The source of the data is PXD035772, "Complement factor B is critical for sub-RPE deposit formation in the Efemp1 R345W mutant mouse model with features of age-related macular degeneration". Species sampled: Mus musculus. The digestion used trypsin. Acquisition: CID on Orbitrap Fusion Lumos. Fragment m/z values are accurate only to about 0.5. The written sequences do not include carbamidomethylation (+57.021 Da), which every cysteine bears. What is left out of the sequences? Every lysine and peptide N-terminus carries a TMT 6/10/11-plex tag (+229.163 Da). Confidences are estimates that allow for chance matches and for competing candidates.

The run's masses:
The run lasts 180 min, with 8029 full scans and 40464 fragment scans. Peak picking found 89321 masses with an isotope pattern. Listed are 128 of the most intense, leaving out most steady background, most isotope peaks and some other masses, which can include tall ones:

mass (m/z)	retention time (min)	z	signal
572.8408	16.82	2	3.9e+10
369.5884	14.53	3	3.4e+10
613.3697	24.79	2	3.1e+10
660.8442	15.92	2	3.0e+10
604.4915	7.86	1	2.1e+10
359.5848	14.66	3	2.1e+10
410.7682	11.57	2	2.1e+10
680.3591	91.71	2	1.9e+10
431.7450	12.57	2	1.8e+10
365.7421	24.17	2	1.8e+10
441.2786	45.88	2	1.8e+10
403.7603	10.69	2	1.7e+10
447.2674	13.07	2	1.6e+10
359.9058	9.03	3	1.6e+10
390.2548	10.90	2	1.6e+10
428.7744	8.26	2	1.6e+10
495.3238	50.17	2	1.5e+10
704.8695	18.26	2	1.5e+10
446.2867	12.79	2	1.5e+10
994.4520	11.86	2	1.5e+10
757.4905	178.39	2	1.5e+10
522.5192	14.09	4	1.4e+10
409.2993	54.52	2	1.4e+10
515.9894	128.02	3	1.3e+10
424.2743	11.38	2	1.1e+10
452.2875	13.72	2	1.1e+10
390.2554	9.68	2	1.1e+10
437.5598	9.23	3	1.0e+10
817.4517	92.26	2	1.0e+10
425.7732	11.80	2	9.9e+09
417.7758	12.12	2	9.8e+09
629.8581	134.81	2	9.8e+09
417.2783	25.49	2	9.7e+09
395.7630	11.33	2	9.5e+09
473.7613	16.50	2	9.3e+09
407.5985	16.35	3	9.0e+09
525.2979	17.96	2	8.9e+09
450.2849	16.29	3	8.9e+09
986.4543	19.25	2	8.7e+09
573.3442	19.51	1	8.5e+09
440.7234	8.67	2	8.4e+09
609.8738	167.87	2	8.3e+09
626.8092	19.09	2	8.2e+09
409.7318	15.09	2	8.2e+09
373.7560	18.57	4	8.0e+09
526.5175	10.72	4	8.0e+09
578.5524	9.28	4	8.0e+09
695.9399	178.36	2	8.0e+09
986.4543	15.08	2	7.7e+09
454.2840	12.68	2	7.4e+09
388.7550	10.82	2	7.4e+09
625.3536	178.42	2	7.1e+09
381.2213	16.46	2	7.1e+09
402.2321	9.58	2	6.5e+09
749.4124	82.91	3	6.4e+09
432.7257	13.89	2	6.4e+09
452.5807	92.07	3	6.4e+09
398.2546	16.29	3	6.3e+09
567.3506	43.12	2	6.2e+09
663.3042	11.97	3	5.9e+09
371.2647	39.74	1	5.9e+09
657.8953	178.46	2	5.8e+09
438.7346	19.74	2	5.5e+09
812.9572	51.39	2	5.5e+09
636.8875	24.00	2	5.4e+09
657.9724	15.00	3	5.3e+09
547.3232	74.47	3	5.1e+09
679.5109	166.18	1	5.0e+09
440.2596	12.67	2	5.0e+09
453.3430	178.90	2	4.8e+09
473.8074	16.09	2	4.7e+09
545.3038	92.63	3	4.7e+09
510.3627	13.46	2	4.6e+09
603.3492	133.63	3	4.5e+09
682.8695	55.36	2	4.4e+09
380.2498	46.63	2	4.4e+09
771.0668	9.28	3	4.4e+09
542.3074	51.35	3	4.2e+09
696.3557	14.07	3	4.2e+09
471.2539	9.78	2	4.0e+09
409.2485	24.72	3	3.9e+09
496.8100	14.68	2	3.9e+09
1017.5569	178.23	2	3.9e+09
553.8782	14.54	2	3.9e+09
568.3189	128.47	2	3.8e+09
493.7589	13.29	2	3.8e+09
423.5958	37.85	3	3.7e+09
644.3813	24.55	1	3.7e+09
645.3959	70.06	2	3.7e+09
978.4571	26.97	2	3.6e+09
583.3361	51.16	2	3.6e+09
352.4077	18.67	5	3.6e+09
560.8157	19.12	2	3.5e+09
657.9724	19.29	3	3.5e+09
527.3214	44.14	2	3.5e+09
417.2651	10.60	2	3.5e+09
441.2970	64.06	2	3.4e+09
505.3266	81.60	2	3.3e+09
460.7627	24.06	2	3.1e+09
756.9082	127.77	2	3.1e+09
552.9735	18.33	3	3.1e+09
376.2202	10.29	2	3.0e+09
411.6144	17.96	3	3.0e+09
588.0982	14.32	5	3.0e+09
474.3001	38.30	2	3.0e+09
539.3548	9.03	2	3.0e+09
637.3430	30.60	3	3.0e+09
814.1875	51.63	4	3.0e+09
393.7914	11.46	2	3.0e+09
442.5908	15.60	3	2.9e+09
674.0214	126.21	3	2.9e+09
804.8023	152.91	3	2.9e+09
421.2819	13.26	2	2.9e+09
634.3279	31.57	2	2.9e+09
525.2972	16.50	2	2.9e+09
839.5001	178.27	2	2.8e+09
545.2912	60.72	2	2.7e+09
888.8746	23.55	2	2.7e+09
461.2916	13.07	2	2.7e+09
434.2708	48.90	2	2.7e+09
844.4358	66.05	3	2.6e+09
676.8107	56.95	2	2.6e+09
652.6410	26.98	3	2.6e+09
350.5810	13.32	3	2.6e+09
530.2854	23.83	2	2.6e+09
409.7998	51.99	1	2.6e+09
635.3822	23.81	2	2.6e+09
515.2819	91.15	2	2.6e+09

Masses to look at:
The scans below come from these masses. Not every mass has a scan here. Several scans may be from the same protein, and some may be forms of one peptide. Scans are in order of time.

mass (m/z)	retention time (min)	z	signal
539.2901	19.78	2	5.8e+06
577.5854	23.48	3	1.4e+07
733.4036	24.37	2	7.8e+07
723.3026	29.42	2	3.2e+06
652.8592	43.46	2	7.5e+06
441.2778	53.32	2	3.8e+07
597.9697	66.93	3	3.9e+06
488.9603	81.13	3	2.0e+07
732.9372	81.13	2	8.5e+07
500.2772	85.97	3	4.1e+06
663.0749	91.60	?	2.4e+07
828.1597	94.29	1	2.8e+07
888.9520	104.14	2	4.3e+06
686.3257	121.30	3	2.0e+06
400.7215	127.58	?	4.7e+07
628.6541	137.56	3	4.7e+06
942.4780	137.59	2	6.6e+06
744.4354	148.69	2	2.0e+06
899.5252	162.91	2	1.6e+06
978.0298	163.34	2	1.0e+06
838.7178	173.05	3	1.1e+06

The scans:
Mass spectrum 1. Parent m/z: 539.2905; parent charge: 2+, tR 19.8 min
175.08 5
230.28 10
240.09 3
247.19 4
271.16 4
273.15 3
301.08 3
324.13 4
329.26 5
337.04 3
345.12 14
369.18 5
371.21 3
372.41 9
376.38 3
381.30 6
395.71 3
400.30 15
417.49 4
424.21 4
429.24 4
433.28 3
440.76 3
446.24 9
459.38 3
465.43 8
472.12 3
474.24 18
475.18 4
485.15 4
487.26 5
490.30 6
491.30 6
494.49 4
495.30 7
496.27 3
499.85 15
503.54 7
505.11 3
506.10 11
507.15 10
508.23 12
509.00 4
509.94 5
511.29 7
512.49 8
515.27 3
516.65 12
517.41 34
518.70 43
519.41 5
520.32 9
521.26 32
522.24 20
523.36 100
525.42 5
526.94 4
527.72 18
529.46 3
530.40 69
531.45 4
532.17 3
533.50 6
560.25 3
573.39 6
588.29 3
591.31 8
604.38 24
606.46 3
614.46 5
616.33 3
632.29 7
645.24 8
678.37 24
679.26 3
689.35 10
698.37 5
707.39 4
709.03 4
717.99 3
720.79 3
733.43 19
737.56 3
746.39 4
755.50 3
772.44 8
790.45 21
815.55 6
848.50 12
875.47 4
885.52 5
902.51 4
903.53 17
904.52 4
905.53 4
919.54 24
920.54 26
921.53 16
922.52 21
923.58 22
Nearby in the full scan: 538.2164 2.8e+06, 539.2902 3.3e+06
Peak identities: {"175.08": "y1", "271.16": "y2-NH3", "345.12": "b1", "429.24": "y4-NH3", "446.24": "a2 or y4", "474.24": "b2", "475.18": "b2 isotope", "530.40": "precursor-H2O^2+", "604.38": "y6", "632.29": "b4", "689.35": "b5", "733.43": "y7", "772.44": "b6-H2O", "790.45": "b6", "885.52": "b7-H2O", "903.53": "b7", "904.52": "b7 isotope"}
Suggested sequence: DEGTGTLR [0.99]
Protein: Talin-1 (Tln1, P26039)

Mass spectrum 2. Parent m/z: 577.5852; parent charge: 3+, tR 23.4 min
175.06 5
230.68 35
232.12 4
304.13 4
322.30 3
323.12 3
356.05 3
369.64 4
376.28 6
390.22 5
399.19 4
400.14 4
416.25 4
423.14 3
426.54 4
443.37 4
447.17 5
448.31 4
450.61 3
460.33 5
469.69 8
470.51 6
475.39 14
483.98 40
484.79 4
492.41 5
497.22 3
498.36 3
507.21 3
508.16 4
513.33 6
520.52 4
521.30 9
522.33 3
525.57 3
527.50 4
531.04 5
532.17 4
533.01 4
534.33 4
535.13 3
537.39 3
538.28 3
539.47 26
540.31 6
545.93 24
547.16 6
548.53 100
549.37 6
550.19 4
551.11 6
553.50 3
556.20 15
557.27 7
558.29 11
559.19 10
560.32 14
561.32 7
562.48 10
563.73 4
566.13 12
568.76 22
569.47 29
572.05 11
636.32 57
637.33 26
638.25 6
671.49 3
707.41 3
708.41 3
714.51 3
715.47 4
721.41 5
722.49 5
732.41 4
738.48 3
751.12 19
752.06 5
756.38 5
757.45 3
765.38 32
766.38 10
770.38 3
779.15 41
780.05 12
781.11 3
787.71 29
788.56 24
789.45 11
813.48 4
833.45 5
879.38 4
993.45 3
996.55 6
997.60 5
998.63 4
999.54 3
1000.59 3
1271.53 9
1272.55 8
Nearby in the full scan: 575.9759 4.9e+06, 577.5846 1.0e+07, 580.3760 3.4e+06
Peak identities: {"175.06": "y1", "230.68": "y3^2+", "304.13": "y2", "369.64": "y5^2+", "390.22": "b1", "460.33": "y3", "483.98": "y7^2+", "521.30": "b2", "522.33": "b2 isotope", "539.47": "y8-H2O^2+", "548.53": "y8^2+", "558.29": "y4-NH3", "636.32": "b3 or b8^2+", "738.48": "y5", "765.38": "b4", "766.38": "b4 isotope", "779.15": "b10^2+", "879.38": "b5", "993.45": "b6", "1271.53": "b8", "1272.55": "b8 isotope"}
Suggested sequence: CMDENNYDRER [0.99]
Protein: Coiled-coil-helix-coiled-coil-helix domain-containing protein 7 (Chchd7, Q8K2Q5)

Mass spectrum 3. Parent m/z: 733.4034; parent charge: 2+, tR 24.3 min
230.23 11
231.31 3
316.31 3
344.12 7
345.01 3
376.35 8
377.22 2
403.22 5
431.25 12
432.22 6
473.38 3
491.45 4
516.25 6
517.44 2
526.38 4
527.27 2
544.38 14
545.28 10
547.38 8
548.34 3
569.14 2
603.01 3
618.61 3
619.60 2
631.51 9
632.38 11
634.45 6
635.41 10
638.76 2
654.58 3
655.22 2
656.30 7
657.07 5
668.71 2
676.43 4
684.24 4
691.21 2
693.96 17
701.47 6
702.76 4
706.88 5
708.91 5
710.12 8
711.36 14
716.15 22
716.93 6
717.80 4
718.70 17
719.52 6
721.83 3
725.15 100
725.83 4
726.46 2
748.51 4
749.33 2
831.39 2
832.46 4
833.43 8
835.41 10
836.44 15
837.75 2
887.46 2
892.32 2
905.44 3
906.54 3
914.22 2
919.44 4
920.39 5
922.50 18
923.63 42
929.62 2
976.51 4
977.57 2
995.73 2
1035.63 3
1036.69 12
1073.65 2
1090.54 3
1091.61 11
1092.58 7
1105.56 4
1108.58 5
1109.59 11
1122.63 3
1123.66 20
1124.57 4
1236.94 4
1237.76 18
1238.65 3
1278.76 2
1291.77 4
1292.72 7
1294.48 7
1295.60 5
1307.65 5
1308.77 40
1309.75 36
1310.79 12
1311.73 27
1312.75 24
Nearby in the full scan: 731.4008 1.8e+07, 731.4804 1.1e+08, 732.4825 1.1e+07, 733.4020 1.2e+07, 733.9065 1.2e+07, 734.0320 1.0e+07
Peak identities: {"316.31": "a1", "376.35": "y1", "377.22": "y1 isotope", "403.22": "a2", "431.25": "b2", "473.38": "y2-NH3", "526.38": "b3-H2O", "544.38": "b3", "547.38": "y3", "548.34": "y3 isotope", "631.51": "b4", "634.45": "y4", "701.47": "b5-NH3", "748.51": "y5", "749.33": "y5 isotope", "832.46": "b6", "835.41": "y6", "905.44": "y7-NH3", "919.44": "b7", "922.50": "y7", "976.51": "b8", "977.57": "b8 isotope", "1035.63": "y8", "1090.54": "b9", "1105.56": "y9-NH3", "1122.63": "y9"}
Suggested sequence: NSLSSNSGNK [0.99]
Protein: Sciellin (Scel, Q9EQG3)

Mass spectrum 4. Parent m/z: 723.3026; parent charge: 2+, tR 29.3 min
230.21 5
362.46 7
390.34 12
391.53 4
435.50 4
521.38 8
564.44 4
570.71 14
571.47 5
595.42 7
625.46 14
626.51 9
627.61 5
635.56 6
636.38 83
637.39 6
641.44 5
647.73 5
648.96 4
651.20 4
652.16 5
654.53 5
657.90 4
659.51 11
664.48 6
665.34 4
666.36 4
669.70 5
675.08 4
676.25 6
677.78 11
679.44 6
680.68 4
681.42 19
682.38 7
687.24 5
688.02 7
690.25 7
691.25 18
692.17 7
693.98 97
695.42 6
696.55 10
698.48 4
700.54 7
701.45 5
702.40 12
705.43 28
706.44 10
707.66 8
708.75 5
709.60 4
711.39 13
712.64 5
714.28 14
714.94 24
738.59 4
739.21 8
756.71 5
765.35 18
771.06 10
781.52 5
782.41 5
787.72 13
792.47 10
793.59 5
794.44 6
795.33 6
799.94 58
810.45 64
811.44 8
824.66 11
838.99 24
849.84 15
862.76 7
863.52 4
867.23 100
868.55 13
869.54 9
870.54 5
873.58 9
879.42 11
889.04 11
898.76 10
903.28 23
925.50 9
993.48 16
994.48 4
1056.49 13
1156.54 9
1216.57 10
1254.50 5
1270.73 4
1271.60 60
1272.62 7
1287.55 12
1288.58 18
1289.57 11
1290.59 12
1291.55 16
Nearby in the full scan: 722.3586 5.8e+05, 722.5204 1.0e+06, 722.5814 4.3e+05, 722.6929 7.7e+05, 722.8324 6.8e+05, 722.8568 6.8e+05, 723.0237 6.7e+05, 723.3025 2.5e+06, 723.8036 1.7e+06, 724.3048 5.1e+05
Relative to scan 2, the neutral mass is about 285.14 Da lighter. The peaks in common include scan 2's b1, b2, b4, b5, b6 and b8.
Peak identities: {"390.34": "b1", "391.53": "b1 isotope", "521.38": "b2", "636.38": "b3", "637.39": "b3 isotope", "681.42": "y5", "682.38": "y5 isotope", "714.28": "precursor-H2O^2+", "765.35": "b4", "792.47": "y6-H2O", "793.59": "y6-H2O isotope", "810.45": "y6", "811.44": "y6 isotope", "879.42": "b5", "925.50": "y7", "993.48": "b6", "994.48": "b6 isotope", "1056.49": "y8", "1156.54": "b7", "1254.50": "b8-NH3", "1271.60": "b8", "1272.62": "b8 isotope"}
Suggested sequence: CMDENNYDR [0.99]
Protein: Coiled-coil-helix-coiled-coil-helix domain-containing protein 7 (Chchd7, Q8K2Q5)

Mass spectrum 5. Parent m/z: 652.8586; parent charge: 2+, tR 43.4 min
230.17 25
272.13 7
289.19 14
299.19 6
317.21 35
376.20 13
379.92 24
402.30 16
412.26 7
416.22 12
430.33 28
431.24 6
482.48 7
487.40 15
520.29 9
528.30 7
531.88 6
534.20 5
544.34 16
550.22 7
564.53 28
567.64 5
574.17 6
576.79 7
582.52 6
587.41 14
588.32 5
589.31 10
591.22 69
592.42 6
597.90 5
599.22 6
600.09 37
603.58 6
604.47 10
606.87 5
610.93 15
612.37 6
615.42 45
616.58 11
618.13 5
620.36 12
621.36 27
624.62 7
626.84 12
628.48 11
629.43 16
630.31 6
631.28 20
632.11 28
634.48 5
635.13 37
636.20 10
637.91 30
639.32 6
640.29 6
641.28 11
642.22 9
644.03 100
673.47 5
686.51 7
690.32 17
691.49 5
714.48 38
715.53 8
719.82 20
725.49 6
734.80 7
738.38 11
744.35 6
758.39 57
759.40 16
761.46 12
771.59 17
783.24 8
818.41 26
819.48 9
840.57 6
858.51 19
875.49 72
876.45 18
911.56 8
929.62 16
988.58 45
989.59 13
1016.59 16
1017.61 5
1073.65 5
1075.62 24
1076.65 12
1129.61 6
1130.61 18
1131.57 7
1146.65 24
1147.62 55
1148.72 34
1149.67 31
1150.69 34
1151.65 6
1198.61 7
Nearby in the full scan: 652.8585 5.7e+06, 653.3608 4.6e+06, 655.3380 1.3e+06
Peak identities: {"272.13": "y3-NH3", "289.19": "y3", "317.21": "b1", "376.20": "y4", "402.30": "a2", "412.26": "b2-H2O", "430.33": "b2", "431.24": "b2 isotope", "487.40": "b3", "544.34": "b4", "587.41": "a5", "591.22": "y7", "615.42": "b5", "616.58": "b5 isotope", "644.03": "precursor-H2O^2+", "686.51": "a6", "690.32": "y8", "691.49": "y8 isotope", "714.48": "b6", "715.53": "b6 isotope", "744.35": "y9-NH3", "761.46": "y9", "771.59": "b7", "818.41": "y10", "819.48": "y10 isotope", "840.57": "b8-H2O", "858.51": "b8", "875.49": "y11", "876.45": "y11 isotope", "911.56": "b9-H2O", "929.62": "b9", "988.58": "y12", "989.59": "y12 isotope", "1016.59": "b10", "1017.61": "b10 isotope", "1073.65": "b11", "1130.61": "b12", "1131.57": "b12 isotope"}
Suggested sequence: SLGGAVGSASGGR [0.99]
Protein: E3 ubiquitin-protein ligase ZNRF2 (Znrf2, Q71FD5)

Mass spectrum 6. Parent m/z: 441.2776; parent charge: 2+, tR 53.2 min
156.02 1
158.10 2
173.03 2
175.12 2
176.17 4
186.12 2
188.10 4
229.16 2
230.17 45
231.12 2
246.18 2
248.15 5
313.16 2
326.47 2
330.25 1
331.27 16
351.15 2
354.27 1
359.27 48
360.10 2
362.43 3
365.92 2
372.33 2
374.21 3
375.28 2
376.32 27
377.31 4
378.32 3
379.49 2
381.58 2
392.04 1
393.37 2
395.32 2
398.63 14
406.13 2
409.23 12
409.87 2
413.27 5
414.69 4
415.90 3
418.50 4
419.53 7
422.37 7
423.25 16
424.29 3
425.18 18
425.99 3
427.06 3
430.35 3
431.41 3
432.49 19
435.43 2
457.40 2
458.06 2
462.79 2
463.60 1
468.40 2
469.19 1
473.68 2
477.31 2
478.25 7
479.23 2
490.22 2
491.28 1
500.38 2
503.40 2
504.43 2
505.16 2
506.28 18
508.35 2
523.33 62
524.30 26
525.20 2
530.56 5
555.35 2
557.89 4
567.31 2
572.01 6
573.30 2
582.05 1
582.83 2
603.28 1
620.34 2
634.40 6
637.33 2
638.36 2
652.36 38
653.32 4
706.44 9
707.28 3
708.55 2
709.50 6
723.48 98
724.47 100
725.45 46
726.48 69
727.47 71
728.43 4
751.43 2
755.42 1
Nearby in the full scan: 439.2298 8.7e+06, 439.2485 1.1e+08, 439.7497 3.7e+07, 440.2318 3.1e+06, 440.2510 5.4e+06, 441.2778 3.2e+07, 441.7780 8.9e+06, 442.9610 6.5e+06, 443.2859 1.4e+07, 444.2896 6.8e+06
Peak identities: none
Suggested sequence: none found

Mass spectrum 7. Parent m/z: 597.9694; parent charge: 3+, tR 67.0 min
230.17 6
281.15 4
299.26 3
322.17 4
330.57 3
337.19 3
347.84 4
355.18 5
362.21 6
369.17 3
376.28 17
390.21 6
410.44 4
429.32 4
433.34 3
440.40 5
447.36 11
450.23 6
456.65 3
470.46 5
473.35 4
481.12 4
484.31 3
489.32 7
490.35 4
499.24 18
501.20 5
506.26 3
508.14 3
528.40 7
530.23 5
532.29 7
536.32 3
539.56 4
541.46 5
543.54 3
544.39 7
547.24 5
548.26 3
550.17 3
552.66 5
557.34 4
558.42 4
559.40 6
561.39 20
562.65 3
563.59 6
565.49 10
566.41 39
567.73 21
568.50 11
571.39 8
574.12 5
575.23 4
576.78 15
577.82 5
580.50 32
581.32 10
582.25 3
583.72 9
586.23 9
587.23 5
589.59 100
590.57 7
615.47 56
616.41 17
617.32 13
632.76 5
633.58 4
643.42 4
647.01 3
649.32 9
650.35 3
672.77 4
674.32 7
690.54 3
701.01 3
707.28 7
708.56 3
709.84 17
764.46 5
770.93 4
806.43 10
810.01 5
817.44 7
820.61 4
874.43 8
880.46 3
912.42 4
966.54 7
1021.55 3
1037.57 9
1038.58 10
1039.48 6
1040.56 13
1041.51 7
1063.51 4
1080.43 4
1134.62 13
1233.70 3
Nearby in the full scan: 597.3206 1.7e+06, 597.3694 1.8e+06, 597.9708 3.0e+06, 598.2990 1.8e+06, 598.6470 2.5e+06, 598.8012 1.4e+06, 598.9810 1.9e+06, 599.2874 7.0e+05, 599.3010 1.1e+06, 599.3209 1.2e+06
Peak identities: {"322.17": "y2", "429.32": "b2", "450.23": "y3", "528.40": "b3", "580.50": "y10-H2O^2+", "589.59": "y10^2+", "615.47": "b10^2+ or b4", "880.46": "b7", "912.42": "y7", "1080.43": "y9"}
Suggested sequence: AQVSPPASDM[+15.9949]LQM[+15.9949]R [0.99]
Protein: Peptidase inhibitor 16 (Pi16, Q9ET66)

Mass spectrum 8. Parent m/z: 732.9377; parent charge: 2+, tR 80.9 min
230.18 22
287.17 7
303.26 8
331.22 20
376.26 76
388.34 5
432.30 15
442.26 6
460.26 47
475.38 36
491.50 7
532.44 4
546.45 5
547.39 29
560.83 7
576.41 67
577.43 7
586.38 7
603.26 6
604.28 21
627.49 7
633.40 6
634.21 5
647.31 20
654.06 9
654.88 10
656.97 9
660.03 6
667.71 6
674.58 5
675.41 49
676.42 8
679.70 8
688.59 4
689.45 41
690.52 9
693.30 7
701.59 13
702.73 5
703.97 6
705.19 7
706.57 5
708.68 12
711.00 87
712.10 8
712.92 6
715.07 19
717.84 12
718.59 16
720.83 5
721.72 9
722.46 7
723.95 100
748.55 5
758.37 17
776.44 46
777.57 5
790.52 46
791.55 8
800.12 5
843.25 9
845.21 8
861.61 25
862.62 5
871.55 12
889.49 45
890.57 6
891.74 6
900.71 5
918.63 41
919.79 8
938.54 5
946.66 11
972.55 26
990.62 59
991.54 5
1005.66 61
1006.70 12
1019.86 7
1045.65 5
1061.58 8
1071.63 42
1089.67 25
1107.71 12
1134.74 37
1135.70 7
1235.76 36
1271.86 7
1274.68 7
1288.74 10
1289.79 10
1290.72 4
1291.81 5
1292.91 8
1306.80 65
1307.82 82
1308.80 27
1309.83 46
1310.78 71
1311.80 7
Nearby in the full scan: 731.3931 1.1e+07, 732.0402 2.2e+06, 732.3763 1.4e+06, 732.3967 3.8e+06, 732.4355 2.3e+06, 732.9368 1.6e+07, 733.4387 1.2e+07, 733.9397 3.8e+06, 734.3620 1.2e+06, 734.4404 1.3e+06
Peak identities: {"303.26": "a1", "331.22": "b1", "376.26": "y1", "432.30": "a2", "442.26": "b2-H2O", "460.26": "b2", "475.38": "y2", "547.39": "b3", "576.41": "y3", "577.43": "y3 isotope", "586.38": "b4-H2O", "604.28": "b4", "675.41": "b5", "676.42": "b5 isotope", "689.45": "y4", "690.52": "y4 isotope", "723.95": "precursor-H2O^2+", "758.37": "b6-H2O", "776.44": "b6", "777.57": "b6 isotope", "790.52": "y5", "791.55": "y5 isotope", "861.61": "y6", "862.62": "y6 isotope", "871.55": "b7-H2O", "889.49": "b7", "890.57": "b7 isotope", "900.71": "y7-H2O", "918.63": "y7", "919.79": "y7 isotope", "972.55": "b8-H2O", "990.62": "b8", "991.54": "b8 isotope", "1005.66": "y8", "1006.70": "y8 isotope", "1071.63": "b9-H2O", "1089.67": "b9", "1134.74": "y9", "1135.70": "y9 isotope"}
Suggested sequence: TESGATLTVK [0.99]
Protein: Myosin-8 (Myh8, P13542)

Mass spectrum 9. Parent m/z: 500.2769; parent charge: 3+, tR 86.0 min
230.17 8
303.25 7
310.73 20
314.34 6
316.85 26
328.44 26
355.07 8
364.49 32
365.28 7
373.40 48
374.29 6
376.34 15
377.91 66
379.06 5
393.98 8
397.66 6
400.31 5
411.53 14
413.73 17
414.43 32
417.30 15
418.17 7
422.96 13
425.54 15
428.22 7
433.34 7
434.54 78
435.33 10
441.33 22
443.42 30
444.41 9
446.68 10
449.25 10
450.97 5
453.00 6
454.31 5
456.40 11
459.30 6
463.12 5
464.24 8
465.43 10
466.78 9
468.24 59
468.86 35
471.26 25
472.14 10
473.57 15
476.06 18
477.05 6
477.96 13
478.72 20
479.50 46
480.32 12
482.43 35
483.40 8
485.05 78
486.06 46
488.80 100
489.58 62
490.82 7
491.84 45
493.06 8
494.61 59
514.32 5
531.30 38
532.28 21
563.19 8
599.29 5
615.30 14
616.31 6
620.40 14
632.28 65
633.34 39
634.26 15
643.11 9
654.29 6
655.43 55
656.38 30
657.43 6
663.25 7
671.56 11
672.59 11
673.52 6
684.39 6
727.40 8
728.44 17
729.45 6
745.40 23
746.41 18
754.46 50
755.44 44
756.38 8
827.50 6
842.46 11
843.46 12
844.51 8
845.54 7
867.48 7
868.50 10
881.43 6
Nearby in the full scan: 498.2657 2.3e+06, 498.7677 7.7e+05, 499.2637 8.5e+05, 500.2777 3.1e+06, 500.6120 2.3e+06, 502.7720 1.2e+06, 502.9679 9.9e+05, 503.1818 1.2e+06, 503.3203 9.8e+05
Peak identities: {"303.25": "y2", "316.85": "y5^2+", "373.40": "y6^2+", "377.91": "b5^2+", "417.30": "y3", "422.96": "y7^2+", "434.54": "b6^2+", "443.42": "b2", "444.41": "b2 isotope", "485.05": "b7^2+", "494.61": "precursor-H2O^3+", "514.32": "y4-NH3", "531.30": "y4", "615.30": "y5-NH3", "616.31": "y5-NH3 isotope", "632.28": "y5", "655.43": "b4", "656.38": "b4 isotope", "728.44": "y6-NH3", "729.45": "y6-NH3 isotope", "745.40": "y6", "754.46": "b5", "867.48": "b6"}
Suggested sequence: VNPDVLTNNQR [0.99]
Protein: Sciellin (Scel, Q9EQG3)

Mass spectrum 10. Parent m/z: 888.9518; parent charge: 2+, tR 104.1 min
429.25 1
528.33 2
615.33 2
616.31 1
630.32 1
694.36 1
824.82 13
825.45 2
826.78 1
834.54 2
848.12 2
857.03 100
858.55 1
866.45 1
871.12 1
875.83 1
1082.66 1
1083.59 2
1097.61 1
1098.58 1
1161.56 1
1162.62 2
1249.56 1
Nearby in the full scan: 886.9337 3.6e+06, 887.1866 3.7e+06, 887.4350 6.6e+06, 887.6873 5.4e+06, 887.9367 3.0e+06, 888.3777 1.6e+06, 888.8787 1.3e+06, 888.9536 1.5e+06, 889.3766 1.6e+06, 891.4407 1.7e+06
Peak identities: none
Suggested sequence: AQVSPPASDM[+15.9949]LQMR picked at isotope +1 [0.30]; else AQVSPPASDMLQM[+15.9949]R picked at isotope +1 [0.25]; else AQVSPP[+15.9949]ASDMLQMR picked at isotope +1 [0.10]
Protein: Peptidase inhibitor 16 (Pi16, Q9ET66), if the peptide is right

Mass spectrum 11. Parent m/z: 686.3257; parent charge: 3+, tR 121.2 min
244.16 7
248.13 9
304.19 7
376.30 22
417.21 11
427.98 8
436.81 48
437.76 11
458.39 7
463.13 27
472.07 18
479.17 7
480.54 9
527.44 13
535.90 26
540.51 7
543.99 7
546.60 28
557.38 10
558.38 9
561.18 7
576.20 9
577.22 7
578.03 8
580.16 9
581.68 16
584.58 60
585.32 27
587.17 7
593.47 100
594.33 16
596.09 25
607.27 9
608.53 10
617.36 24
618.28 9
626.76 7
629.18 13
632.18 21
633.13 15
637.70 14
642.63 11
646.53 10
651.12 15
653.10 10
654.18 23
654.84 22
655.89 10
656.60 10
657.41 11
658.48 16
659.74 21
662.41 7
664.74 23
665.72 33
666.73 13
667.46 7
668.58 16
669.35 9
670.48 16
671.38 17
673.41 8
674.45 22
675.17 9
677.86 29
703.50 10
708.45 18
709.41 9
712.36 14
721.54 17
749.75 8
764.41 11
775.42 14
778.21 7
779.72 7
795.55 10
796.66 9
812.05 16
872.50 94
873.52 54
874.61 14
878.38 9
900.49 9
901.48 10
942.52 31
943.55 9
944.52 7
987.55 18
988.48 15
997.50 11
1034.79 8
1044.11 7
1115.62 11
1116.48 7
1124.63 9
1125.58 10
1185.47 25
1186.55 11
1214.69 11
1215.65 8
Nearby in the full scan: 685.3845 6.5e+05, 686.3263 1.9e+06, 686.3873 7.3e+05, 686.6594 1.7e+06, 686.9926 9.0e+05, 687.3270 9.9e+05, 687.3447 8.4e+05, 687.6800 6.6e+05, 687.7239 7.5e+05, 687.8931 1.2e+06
Peak identities: {"304.19": "y2", "417.21": "y3", "436.81": "y8^2+", "584.58": "b7-H2O^2+", "593.47": "b7^2+", "617.36": "y5", "618.28": "y5 isotope", "671.38": "y6-NH3", "708.45": "b3", "709.41": "b3 isotope", "764.41": "b11^2+", "775.42": "y7", "812.05": "b12-H2O^2+", "872.50": "y8", "873.52": "y8 isotope", "987.55": "y9", "1115.62": "y10", "1116.48": "y10 isotope", "1185.47": "b7", "1186.55": "b7 isotope"}
Suggested sequence: W[+3.9949]CQSM[+15.9949]QDPSASLLER [0.85]
Protein: Peroxisomal carnitine O-octanoyltransferase (Crot, Q9DC50)

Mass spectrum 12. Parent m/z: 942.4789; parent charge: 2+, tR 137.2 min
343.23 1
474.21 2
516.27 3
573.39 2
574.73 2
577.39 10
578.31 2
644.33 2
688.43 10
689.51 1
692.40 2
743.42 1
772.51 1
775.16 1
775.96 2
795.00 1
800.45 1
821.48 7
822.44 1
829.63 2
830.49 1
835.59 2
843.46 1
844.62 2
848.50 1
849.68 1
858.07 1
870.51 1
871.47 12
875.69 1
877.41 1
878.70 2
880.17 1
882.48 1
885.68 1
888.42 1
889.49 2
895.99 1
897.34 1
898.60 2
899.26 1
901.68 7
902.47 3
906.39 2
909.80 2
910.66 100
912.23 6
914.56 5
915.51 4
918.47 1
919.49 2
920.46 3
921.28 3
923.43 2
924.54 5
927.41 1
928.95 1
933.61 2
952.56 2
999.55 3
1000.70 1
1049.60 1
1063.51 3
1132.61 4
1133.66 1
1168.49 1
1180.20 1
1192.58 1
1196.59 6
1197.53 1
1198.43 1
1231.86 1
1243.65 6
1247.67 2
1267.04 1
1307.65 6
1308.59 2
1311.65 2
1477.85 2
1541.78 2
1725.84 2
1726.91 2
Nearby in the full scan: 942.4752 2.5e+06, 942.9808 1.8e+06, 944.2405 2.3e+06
Peak identities: {"516.27": "y8-H2O^2+", "573.39": "b3", "577.39": "y4", "578.31": "y4 isotope", "688.43": "b4", "689.51": "b4 isotope", "821.48": "y6", "822.44": "y6 isotope", "920.46": "a6", "933.61": "precursor-H2O^2+", "1063.51": "b7", "1196.59": "y9", "1197.53": "y9 isotope", "1307.65": "b9", "1308.59": "b9 isotope", "1311.65": "y10", "1541.78": "y12"}
Suggested sequence: IMVDM[+15.9949]LDEDGSGK [0.99]
Protein: Calpain-2 catalytic subunit (Capn2, O08529)

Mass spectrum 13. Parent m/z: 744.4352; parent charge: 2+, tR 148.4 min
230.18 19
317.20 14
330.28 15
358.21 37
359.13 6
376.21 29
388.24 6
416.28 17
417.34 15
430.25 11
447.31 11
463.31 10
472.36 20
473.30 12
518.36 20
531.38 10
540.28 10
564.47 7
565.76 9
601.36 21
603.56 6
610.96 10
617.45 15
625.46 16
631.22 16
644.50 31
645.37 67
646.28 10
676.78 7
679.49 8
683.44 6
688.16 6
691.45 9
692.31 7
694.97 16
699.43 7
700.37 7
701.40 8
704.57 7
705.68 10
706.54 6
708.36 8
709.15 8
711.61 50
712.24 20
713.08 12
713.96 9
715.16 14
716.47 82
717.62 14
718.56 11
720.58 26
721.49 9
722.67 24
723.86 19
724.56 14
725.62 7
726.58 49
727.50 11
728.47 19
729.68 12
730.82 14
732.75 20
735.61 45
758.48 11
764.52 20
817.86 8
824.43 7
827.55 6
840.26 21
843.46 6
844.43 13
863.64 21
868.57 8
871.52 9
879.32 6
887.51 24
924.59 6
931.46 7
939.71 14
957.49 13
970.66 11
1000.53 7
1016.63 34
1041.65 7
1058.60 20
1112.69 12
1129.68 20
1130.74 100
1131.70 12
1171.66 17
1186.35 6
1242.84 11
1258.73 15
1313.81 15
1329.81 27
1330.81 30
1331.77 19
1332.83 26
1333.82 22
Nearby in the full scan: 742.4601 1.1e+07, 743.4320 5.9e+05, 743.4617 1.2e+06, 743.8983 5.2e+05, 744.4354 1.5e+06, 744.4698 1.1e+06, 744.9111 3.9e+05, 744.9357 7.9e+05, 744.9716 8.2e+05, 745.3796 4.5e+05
Peak identities: {"317.20": "b1", "430.25": "b2", "472.36": "y4", "531.38": "b3", "601.36": "y5", "644.50": "b4", "735.61": "precursor-H2O^2+", "758.48": "b5", "827.55": "y7-NH3", "844.43": "y7", "887.51": "b6", "957.49": "y8", "1016.63": "b7", "1041.65": "y9-NH3", "1058.60": "y9", "1112.69": "b8-NH3", "1129.68": "b8", "1171.66": "y10", "1242.84": "b9", "1313.81": "b10"}
Suggested sequence: SLTLNEEILAR [0.99]
Protein: Calpain-2 catalytic subunit (Capn2, O08529)

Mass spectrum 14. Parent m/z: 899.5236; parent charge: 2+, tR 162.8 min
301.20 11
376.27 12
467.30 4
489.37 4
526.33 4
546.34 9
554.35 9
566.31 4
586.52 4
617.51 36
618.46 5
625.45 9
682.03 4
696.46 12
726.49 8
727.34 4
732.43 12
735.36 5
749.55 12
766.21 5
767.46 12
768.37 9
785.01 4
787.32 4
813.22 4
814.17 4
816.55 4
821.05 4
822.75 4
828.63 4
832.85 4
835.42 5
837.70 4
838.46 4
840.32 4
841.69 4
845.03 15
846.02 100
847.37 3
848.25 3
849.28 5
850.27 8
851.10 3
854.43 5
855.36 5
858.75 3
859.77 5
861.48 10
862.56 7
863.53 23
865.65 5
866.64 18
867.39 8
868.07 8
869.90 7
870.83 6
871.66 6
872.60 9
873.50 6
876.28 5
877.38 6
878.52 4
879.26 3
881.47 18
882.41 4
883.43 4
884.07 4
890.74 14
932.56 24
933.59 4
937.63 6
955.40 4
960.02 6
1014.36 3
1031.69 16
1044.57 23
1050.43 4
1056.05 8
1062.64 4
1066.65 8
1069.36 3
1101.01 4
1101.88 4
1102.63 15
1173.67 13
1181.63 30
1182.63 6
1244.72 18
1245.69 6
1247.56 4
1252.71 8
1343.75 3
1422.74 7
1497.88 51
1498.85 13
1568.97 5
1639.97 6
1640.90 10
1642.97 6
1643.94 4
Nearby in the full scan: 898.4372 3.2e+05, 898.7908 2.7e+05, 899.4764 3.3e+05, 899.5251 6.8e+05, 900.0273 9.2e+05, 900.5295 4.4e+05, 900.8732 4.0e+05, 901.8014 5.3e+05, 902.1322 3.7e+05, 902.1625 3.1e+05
Peak identities: {"301.20": "b1", "376.27": "y1", "489.37": "y2", "526.33": "a4", "546.34": "y3", "554.35": "b4", "617.51": "y4", "618.46": "y4 isotope", "625.45": "b5", "696.46": "b6", "732.43": "y5", "749.55": "y14^2+ or b7-H2O", "767.46": "b7", "861.48": "y6", "862.56": "y6 isotope", "866.64": "b8", "890.74": "precursor-H2O^2+", "932.56": "y7", "933.59": "y7 isotope", "937.63": "b9", "1031.69": "y8", "1066.65": "b10", "1102.63": "y9", "1173.67": "y10", "1181.63": "b11", "1182.63": "b11 isotope", "1244.72": "y11", "1245.69": "y11 isotope", "1252.71": "b12", "1343.75": "y12", "1422.74": "b14", "1497.88": "y14", "1498.85": "y14 isotope"}
Suggested sequence: APGVAAAVAEDAGLK [0.99]
Protein: DCN1-like protein 5 (Dcun1d5, Q9CXV9)

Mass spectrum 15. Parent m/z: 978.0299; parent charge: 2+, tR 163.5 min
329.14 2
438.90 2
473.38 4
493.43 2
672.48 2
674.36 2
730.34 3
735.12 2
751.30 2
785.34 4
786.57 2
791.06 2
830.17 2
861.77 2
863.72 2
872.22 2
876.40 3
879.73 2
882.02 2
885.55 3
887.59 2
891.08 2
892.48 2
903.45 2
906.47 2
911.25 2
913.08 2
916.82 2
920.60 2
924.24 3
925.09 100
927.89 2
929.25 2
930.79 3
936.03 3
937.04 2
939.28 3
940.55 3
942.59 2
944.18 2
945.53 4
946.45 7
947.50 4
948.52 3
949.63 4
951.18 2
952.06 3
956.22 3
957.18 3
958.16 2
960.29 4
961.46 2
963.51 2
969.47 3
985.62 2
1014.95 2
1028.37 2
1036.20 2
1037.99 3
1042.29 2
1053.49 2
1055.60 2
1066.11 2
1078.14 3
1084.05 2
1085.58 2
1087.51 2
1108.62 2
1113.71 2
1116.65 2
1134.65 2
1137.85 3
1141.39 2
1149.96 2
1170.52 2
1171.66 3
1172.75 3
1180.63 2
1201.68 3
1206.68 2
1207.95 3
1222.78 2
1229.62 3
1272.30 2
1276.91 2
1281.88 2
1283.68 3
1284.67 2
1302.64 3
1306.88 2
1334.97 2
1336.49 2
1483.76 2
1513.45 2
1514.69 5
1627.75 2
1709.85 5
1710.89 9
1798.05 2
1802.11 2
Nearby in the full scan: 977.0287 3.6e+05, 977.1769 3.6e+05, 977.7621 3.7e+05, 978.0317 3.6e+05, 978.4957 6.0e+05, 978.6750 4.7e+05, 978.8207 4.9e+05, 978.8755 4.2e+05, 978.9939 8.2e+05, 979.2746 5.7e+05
Peak identities: {"672.48": "b4", "785.34": "b5", "1170.52": "y7", "1283.68": "y8", "1284.67": "y8 isotope", "1302.64": "b9-NH3"}
Suggested sequence: VITELYQENEMK [0.90]
Protein: Melanoma inhibitory activity protein 2 (Mia2, Q91ZV0)

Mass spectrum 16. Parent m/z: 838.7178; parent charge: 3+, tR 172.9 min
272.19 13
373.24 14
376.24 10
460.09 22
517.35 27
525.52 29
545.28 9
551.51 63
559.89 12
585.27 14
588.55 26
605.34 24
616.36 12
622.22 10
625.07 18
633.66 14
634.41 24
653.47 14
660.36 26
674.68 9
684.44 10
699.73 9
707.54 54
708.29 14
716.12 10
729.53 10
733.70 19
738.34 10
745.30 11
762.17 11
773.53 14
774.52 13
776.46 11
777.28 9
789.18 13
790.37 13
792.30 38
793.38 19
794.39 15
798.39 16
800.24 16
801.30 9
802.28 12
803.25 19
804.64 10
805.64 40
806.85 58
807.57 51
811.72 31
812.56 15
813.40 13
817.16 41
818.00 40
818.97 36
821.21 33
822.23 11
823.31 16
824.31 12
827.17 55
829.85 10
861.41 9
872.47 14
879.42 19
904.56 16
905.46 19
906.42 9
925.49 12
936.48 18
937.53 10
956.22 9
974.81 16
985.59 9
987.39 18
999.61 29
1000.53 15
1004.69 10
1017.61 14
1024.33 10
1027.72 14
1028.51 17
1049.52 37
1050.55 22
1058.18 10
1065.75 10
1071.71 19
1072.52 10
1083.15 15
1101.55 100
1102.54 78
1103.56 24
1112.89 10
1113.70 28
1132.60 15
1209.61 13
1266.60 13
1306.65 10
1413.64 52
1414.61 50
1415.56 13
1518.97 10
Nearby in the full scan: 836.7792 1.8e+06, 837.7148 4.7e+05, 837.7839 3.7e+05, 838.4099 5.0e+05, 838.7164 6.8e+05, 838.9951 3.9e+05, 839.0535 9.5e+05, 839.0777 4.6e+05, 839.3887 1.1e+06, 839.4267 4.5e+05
Peak identities: {"272.19": "y2", "373.24": "y3", "517.35": "y5", "551.51": "y10^2+", "616.36": "y6", "625.07": "y11^2+", "653.47": "y12^2+", "707.54": "b10^2+", "745.30": "y7", "792.30": "b4", "793.38": "b4 isotope", "805.64": "b12^2+", "861.41": "b5-H2O", "879.42": "b5", "905.46": "y8", "906.42": "y8 isotope", "936.48": "b6", "937.53": "b6 isotope", "999.61": "b15^2+", "1049.52": "b7", "1050.55": "b7 isotope", "1071.71": "b17^2+", "1101.55": "y10", "1102.54": "y10 isotope", "1209.61": "b8", "1266.60": "b9", "1413.64": "b10", "1414.61": "b10 isotope"}
Suggested sequence: CECLSGLCGFPVCEVGSTPR [0.99]
Protein: Cysteine-rich motor neuron 1 protein (Crim1, Q9JLL0)

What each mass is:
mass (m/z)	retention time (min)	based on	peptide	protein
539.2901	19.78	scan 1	DEGTGTLR	Tln1
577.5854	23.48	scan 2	CMDENNYDRER	Chchd7
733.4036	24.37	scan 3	NSLSSNSGNK	Scel
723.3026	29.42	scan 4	CMDENNYDR	Chchd7
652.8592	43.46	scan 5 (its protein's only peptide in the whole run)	SLGGAVGSASGGR	Znrf2 (rests on one peptide)
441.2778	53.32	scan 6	unknown	-
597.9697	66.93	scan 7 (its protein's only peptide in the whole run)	AQVSPPASDM[+15.9949]LQM[+15.9949]R	Pi16 (rests on one peptide)
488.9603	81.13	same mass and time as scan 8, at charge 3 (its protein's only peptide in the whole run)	TESGATLTVK	Myh8 (rests on one peptide)
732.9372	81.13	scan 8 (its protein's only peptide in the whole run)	TESGATLTVK	Myh8 (rests on one peptide)
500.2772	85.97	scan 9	VNPDVLTNNQR	Scel
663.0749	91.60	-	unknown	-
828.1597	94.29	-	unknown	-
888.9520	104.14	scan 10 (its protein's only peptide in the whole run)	AQVSPPASDM[+15.9949]LQMR picked at isotope +1 (only a guess)	Pi16, if the peptide is right (rests on one peptide)
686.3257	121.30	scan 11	W[+3.9949]CQSM[+15.9949]QDPSASLLER	Crot
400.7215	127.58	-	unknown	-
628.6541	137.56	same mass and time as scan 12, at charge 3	IMVDM[+15.9949]LDEDGSGK	Capn2
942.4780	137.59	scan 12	IMVDM[+15.9949]LDEDGSGK	Capn2
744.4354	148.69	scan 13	SLTLNEEILAR	Capn2
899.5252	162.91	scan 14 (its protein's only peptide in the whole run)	APGVAAAVAEDAGLK	Dcun1d5 (rests on one peptide)
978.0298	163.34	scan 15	VITELYQENEMK	Mia2
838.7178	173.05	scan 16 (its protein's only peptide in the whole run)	CECLSGLCGFPVCEVGSTPR	Crim1 (rests on one peptide)

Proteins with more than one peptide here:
- Scans 2 and 4: 2 peptides of Coiled-coil-helix-coiled-coil-helix domain-containing protein 7 (Chchd7, Q8K2Q5). These scans cover residues 26-36 of its 85 residues.
- Scans 3 and 9: 2 peptides of Sciellin (Scel, Q9EQG3). These scans cover residues 428-438 and 525-534 of its 652 residues.
- Scans 12 and 13: 2 peptides of Calpain-2 catalytic subunit (Capn2, O08529). These scans cover residues 113-123 and 579-591 of its 700 residues.